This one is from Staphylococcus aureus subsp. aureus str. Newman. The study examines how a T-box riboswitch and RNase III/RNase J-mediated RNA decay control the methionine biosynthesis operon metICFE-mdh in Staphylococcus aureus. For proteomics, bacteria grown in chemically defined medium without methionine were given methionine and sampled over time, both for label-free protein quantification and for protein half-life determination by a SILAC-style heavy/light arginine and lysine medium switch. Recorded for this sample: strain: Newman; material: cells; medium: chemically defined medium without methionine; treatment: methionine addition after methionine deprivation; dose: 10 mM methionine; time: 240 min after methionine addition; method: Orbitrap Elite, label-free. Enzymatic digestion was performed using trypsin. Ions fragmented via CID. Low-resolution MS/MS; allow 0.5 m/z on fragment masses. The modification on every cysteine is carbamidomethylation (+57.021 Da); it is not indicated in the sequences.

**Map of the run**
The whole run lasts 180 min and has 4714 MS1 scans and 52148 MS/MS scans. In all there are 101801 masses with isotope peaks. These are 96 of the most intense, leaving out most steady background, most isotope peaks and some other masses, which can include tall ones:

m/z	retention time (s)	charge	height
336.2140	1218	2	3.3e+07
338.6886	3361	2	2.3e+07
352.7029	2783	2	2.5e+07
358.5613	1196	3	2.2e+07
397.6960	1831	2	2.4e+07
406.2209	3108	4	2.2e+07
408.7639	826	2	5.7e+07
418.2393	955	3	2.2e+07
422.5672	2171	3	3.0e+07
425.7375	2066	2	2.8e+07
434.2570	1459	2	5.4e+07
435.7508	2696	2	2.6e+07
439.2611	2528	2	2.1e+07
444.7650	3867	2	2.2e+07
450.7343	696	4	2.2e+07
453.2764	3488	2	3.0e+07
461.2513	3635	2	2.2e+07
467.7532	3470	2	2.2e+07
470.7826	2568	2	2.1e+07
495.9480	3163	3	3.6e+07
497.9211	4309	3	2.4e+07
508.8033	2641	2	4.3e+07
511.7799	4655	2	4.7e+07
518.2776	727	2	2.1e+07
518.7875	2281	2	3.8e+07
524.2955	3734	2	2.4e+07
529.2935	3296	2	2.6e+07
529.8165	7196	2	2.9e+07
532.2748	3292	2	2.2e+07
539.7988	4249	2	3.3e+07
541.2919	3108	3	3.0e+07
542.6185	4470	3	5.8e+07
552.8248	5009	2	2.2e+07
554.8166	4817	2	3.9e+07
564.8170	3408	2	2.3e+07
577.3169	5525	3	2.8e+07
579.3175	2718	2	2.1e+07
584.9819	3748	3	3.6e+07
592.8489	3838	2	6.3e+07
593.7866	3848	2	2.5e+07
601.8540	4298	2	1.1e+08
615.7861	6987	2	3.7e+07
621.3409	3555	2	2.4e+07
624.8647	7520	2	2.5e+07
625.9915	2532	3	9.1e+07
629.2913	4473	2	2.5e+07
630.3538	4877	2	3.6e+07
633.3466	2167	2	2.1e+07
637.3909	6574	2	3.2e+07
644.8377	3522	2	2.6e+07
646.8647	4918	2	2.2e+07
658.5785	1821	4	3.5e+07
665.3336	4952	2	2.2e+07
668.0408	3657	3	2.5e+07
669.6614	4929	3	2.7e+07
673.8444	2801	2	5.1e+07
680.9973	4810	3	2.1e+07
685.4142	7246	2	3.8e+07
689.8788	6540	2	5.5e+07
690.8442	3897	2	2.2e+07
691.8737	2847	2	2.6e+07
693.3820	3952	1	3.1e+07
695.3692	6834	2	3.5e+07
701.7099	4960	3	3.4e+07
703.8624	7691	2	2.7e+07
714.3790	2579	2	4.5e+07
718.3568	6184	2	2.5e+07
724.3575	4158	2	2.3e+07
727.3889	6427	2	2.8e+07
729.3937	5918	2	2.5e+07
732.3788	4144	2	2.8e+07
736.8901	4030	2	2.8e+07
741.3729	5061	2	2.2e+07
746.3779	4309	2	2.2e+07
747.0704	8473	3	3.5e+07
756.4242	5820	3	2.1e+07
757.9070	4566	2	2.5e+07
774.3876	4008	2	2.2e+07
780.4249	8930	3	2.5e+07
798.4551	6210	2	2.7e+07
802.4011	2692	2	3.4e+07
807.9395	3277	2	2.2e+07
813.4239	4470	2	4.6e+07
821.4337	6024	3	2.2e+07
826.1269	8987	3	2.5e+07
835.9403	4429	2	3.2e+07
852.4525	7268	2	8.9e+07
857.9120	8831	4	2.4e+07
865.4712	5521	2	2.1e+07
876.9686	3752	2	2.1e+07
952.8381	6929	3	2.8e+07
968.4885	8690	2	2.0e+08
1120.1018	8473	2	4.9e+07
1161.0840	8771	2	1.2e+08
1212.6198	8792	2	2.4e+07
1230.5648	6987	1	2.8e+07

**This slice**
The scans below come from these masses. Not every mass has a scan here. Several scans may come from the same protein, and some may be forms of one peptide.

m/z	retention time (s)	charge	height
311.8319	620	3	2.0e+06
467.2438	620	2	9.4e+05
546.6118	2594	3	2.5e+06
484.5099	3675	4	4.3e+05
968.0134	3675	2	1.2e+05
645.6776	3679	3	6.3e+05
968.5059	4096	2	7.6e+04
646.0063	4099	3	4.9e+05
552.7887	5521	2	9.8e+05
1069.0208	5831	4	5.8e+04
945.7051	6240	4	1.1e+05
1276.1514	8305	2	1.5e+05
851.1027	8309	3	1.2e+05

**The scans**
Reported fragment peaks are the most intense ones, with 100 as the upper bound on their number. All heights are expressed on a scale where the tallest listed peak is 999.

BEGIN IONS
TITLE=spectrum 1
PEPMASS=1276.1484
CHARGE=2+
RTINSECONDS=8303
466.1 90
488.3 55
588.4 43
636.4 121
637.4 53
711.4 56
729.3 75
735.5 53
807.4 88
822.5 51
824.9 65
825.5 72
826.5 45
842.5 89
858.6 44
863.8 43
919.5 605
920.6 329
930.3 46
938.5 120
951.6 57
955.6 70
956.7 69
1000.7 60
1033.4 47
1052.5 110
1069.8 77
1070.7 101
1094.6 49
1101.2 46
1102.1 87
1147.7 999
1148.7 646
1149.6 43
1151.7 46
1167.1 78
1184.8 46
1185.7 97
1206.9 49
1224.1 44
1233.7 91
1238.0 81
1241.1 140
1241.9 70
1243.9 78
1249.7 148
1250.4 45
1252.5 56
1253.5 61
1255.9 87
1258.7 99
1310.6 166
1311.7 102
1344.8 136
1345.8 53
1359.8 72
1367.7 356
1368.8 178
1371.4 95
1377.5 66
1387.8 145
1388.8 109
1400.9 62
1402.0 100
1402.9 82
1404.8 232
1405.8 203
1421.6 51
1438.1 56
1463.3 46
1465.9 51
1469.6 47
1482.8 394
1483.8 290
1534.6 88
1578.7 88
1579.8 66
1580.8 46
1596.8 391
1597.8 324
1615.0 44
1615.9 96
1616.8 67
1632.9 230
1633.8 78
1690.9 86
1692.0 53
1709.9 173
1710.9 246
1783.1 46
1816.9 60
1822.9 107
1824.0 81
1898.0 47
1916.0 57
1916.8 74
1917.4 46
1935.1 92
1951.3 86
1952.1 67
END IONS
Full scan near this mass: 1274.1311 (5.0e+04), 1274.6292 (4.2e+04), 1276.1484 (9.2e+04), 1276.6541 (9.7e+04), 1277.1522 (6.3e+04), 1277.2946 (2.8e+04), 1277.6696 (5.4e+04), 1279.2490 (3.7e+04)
Peptide call: MLNEIQILNN(+0.98)GYPMPSVGLGVYK
Confidence: almost certain
Labelled peaks:
y11+	1147.7
y11+ iso1	1148.7
y9+	919.5
y14+	1482.8
y15+	1596.8
y13+	1367.7
y9+ iso1	920.6
y15+ iso1	1597.8
y14+ iso1	1483.8
b12+	1404.8
b14+	1632.9
b12+ iso1	1405.8
y13+ iso1	1368.8
y16+	1709.9
y12+	1310.6
y6+	636.4
b8-NH3+	938.5
b9-NH3+	1052.5
y17+	1822.9
y12+ iso1	1311.7
b14-NH3+	1615.9
b7+	842.5
y15-H2O+	1578.7
y17+ iso1	1824.0
b14+ iso1	1633.8
b6+	729.3
b7-NH3+	825.5
b8+	955.6
b14-NH3+ iso1	1616.8
b16+	1816.9
b17+	1916.0
b6-H2O+	711.4
b4+	488.3
y6+ iso1	637.4
y7+	735.5
y8+	822.5
b17-H2O+	1898.0
b10+	1184.8
b7-NH3+ iso1	826.5

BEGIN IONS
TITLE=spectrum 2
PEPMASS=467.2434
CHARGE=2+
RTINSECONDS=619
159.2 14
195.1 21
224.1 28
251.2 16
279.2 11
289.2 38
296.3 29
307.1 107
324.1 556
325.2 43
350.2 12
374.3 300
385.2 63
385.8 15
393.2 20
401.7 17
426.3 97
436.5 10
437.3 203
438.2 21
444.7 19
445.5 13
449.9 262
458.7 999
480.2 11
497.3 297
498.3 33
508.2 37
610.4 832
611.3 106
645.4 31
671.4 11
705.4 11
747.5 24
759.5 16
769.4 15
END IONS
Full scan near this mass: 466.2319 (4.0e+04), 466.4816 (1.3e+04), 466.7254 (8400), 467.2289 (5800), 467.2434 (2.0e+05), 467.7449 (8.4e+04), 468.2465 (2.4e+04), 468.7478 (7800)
Peptide call: WHLAHNR
Confidence: almost certain
Labelled peaks:
y5+	610.4
b2+	324.1
y6++	374.3
y4+	497.3
b3+	437.3
b2-NH3+	307.1
y5+ iso1	611.3
y3+	426.3
y2+	289.2
b4+	508.2
y4+ iso1	498.3
b5+	645.4
a2+	296.3
y6+	747.5
b3+ iso1	438.2

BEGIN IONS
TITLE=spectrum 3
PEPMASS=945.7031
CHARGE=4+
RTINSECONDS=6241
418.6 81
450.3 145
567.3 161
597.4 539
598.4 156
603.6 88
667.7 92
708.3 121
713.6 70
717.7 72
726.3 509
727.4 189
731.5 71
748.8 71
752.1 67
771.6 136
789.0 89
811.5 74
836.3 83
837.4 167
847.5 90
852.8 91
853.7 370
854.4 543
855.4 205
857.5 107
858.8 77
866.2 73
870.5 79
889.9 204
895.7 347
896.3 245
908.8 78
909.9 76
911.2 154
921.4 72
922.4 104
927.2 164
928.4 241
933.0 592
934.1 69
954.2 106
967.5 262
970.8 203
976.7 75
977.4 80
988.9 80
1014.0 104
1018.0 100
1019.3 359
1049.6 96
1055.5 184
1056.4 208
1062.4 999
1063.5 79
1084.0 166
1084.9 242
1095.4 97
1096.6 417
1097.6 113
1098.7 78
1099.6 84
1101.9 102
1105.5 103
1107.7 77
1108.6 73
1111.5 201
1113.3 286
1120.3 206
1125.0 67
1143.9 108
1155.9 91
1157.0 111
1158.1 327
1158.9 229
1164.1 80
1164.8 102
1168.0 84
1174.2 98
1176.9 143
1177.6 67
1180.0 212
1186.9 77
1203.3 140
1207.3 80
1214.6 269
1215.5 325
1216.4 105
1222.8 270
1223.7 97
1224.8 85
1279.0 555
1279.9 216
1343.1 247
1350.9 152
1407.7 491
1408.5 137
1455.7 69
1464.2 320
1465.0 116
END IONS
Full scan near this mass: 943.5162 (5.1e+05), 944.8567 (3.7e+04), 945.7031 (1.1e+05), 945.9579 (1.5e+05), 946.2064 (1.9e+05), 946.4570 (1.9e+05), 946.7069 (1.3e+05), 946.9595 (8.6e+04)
Peptide call: LMAQSSIKPMVNQIEVHPYFNQQELQEFCDR
Confidence: almost certain
Labelled peaks:
b22++	1279.0
y6+	854.4
y4+	597.4
y5+	726.3
y8+	1096.6
b26+++	1019.3
b23+++	895.7
b20++	1158.1
b25++	1464.2
b21++	1214.6
y7+	967.5
b23++	1343.1
y17++	1120.3
y6+ iso1	855.4
y5+ iso1	727.4
y16++	1055.5
y6-NH3+	837.4
y4+ iso1	598.4
y3+	450.3
y18++	1176.9
b14++	771.6
y5-H2O+	708.3
y8+ iso1	1097.6
b17++	954.2
b15++	836.3
b11+	1186.9
b7+	731.5
b7-H2O+	713.6

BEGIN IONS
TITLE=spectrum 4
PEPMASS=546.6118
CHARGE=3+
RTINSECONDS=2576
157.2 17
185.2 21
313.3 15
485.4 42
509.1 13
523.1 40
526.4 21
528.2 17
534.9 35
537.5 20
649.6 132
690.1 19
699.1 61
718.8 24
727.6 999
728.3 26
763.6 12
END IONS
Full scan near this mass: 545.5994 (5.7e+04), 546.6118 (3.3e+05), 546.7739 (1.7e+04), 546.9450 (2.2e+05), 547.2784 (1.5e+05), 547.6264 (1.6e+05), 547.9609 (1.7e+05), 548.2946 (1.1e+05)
Peptide call: AIGVCNFNVHHLEK
Confidence: about even
Competing matches: AIGVCNFNVHHIEK (about even)
Labelled peaks, taking the likeliest candidate:
y12++	727.6
y10++	649.6
y11++	699.1
y12+++	485.4
y13+++	523.1
b2+	185.2
y4+	526.4

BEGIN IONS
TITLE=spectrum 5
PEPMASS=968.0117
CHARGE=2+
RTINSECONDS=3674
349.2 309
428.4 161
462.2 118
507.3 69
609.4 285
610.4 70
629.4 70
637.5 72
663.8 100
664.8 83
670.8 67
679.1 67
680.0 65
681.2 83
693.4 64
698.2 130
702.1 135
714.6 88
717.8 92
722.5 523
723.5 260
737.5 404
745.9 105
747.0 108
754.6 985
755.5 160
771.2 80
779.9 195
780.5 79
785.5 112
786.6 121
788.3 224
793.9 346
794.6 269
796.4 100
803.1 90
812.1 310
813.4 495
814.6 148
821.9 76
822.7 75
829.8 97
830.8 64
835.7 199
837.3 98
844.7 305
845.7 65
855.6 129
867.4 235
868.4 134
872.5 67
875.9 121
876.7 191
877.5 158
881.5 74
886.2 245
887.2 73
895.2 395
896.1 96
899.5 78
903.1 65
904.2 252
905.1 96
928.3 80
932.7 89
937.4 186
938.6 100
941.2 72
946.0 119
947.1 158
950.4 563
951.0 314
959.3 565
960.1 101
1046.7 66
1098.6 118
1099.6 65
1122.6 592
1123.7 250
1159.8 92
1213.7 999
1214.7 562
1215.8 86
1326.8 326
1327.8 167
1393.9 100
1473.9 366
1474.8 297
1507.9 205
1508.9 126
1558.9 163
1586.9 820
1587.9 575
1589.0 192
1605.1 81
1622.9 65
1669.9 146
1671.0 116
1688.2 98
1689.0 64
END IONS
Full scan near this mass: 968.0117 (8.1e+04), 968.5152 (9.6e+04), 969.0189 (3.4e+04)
Peptide call: ALKDNGVDREDLFITTK
Confidence: almost certain
Labelled peaks:
b11+	1213.7
y13++	754.6
b14+	1586.9
y9+	1122.6
b14+ iso1	1587.9
p-H2O++	959.3
b11+ iso1	1214.7
y6+	722.5
b8+	813.4
b13++	737.5
b16++	895.2
b13+	1473.9
b14++	793.9
b12+	1326.8
y14++	812.1
y3+	349.2
b15++	844.7
b13+ iso1	1474.8
y5+	609.4
y6+ iso1	723.5
y9+ iso1	1123.7
y13+	1507.9
b12+ iso1	1327.8
b4+	428.4
b8+ iso1	814.6
b15-H2O+	1669.9
y13+ iso1	1508.9
b10+	1098.6
y4+	462.2
b15-H2O+ iso1	1671.0
y12+	1393.9
b8-NH3+	796.4
y16++	932.7
b10+ iso1	1099.6
y14+	1622.9

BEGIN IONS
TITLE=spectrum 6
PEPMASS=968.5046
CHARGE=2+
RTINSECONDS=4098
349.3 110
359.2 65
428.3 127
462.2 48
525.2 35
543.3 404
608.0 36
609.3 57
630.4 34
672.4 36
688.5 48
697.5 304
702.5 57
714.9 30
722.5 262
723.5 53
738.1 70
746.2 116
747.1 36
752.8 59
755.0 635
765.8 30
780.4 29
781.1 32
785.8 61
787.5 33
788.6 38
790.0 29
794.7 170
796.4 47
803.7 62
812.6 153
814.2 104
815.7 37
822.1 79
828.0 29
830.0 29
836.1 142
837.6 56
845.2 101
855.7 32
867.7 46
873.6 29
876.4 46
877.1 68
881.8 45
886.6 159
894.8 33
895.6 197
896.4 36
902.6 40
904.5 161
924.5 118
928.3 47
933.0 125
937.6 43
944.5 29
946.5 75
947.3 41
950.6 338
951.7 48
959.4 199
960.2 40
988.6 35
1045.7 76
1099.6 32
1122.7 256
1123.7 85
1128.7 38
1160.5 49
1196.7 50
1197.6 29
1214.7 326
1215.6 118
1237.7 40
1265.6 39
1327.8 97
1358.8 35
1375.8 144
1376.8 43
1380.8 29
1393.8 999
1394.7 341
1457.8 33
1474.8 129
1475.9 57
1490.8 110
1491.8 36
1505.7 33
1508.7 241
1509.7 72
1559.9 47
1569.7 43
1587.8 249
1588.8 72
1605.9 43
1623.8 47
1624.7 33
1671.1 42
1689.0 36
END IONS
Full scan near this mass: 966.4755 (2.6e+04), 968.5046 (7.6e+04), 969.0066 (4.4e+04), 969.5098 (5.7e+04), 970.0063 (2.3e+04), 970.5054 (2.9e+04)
Relative to scan 5, the neutral mass is about 0.99 Da heavier. The peaks in common include scan 5's y3+, y4+, y5+, y6+, y9+, y12+, y13++ and y16++.
Peptide call: ALKDN(+0.98)GVDREDLFITTK
Confidence: almost certain
Labelled peaks:
y12+	1393.8
y13++	755.0
b5+	543.3
y12+ iso1	1394.7
b11+	1214.7
y12++	697.5
y6+	722.5
y9+	1122.7
b14+	1587.8
y13+	1508.7
p-H2O++	959.4
b16++	895.6
b14++	794.7
b16-H2O++	886.6
y14++	812.6
y12-H2O+	1375.8
b15-H2O++	836.1
b13+	1474.8
b4+	428.3
y16++	933.0
b11+ iso1	1215.6
y13-H2O+	1490.8
y3+	349.3
b15++	845.2
b12+	1327.8
y9+ iso1	1123.7
b14+ iso1	1588.8
y13+ iso1	1509.7
y5+	609.3
b13+ iso1	1475.9
y7+	837.6
y6+ iso1	723.5
b11-H2O+	1196.7
y4+	462.2
b8-H2O+	796.4
y14+	1623.8
b14-H2O+	1569.7
y14-H2O+	1605.9
y10+	1237.7
b15+	1689.0
b5-H2O+	525.2
y14+ iso1	1624.7
b13-NH3+	1457.8
b10+	1099.6

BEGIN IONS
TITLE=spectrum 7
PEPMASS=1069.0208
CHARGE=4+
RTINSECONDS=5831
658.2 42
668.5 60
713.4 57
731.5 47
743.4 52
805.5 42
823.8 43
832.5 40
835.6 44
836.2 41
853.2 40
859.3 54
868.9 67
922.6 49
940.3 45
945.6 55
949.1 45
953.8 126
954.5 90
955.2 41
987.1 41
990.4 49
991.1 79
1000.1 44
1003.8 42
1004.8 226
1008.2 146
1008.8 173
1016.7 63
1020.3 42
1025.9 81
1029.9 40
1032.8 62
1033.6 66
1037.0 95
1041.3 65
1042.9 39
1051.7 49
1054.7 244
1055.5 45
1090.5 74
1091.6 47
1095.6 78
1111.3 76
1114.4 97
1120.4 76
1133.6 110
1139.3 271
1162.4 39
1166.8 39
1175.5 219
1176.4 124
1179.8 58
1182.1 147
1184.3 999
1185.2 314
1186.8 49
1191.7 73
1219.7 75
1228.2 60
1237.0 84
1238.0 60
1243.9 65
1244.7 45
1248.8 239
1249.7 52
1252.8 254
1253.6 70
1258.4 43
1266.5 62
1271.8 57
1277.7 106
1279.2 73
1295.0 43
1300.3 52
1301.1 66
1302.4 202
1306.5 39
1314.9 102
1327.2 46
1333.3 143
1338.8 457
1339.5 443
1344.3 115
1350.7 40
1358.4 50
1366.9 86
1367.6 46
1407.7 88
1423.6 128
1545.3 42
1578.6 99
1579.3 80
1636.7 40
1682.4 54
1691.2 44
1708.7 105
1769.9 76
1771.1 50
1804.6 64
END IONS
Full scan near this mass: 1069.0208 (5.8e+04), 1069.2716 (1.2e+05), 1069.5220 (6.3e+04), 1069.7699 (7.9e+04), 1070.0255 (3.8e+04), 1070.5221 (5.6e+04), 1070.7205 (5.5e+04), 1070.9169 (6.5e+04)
Compared with scan 3, this peptide measures about 493.27 Da heavier. Recurring here: that scan's b7+ and b17++. Moved by the same mass, divided by the ion's charge: scan 3's y4+ to 1090.5 (y8+ here), y16++ to 1302.4 (y20++ here), y17++ to 1366.9 (y21++ here), y18++ to 1423.6 (y22++ here).
Peptide call: LMAQSSIKPMVNQIEVHPYFNQQELQEFCDRHDIK
Confidence: almost certain
Labelled peaks:
y18++	1184.3
b33+++	1338.8
y27+++	1139.3
y19++	1252.8
y20++	1302.4
y22++	1423.6
b17++	953.8
b24++	1407.7
y21++	1366.9
b16+	1769.9
y8+	1090.5
y5+	668.5
b7-H2O+	713.4
b7+	731.5
y8+ iso1	1091.6

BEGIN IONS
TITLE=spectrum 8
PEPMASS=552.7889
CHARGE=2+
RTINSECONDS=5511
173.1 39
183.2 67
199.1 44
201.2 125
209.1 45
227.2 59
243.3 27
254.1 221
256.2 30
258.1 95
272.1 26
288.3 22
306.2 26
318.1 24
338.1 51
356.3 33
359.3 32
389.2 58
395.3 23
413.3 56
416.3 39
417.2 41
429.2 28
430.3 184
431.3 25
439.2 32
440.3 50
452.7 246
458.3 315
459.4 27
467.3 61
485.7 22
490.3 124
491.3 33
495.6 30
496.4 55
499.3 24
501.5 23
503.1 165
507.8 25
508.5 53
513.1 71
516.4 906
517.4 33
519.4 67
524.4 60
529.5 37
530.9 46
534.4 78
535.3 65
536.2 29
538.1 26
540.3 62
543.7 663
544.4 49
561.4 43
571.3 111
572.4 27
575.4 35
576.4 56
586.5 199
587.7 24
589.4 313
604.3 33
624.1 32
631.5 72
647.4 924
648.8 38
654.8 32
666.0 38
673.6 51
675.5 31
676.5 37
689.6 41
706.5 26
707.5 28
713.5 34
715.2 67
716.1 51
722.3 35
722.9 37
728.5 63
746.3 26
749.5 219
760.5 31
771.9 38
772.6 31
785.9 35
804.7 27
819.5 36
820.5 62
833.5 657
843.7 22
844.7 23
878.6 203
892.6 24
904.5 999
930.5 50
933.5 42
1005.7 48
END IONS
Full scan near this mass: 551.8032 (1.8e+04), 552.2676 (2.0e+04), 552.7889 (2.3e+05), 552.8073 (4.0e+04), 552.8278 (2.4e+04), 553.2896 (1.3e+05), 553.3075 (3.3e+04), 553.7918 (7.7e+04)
Peptide call: VTAWMPLMR
Confidence: almost certain
Labelled peaks:
y7+	904.5
y5+	647.4
y4+	516.4
p-H2O++	543.7
y6+	833.5
b4+	458.3
b5+	589.4
y7++	452.7
b3-H2O+	254.1
a4+	430.3
y8++	503.1
b2+	201.2
b5-H2O+	571.3
b2-H2O+	183.2
b4-H2O+	440.3
b8+	930.5
y4+ iso1	517.4
b5-H2O+ iso1	572.4
b4+ iso1	459.4
y2+	306.2
b3+	272.1
y4-NH3+	499.3

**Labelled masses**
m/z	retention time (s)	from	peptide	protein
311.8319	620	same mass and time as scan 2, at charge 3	WHLAHNR	Aldo/keto reductase family protein (A0A0H3K7I4)
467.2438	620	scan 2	WHLAHNR	Aldo/keto reductase family protein (A0A0H3K7I4)
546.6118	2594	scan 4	AIGVCNFNVHHLEK (I or L uncertain)	Aldo/keto reductase family protein (A0A0H3K7I4)
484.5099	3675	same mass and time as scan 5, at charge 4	ALKDNGVDREDLFITTK	Aldo/keto reductase family protein (A0A0H3K7I4)
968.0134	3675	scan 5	ALKDNGVDREDLFITTK	Aldo/keto reductase family protein (A0A0H3K7I4)
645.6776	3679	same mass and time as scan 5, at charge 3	ALKDNGVDREDLFITTK	Aldo/keto reductase family protein (A0A0H3K7I4)
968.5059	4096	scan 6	ALKDN(+0.98)GVDREDLFITTK	Aldo/keto reductase family protein (A0A0H3K7I4)
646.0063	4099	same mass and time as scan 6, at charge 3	ALKDN(+0.98)GVDREDLFITTK	Aldo/keto reductase family protein (A0A0H3K7I4)
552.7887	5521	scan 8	VTAWMPLMR	Aldo/keto reductase family protein (A0A0H3K7I4)
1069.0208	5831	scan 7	LMAQSSIKPMVNQIEVHPYFNQQELQEFCDRHDIK	Aldo/keto reductase family protein (A0A0H3K7I4)
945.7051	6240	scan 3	LMAQSSIKPMVNQIEVHPYFNQQELQEFCDR	Aldo/keto reductase family protein (A0A0H3K7I4)
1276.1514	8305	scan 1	MLNEIQILNN(+0.98)GYPMPSVGLGVYK	Aldo/keto reductase family protein (A0A0H3K7I4)
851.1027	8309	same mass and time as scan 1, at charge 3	MLNEIQILNN(+0.98)GYPMPSVGLGVYK	Aldo/keto reductase family protein (A0A0H3K7I4)

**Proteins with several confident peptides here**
- Scans 1, 2, 3, 4, 5, 6, 7 and 8: 7 peptides of Aldo/keto reductase family protein (NWMN_0672, A0A0H3K7I4). These scans cover residues 1-23, 59-75, 135-192 and 220-226 of its 279 residues.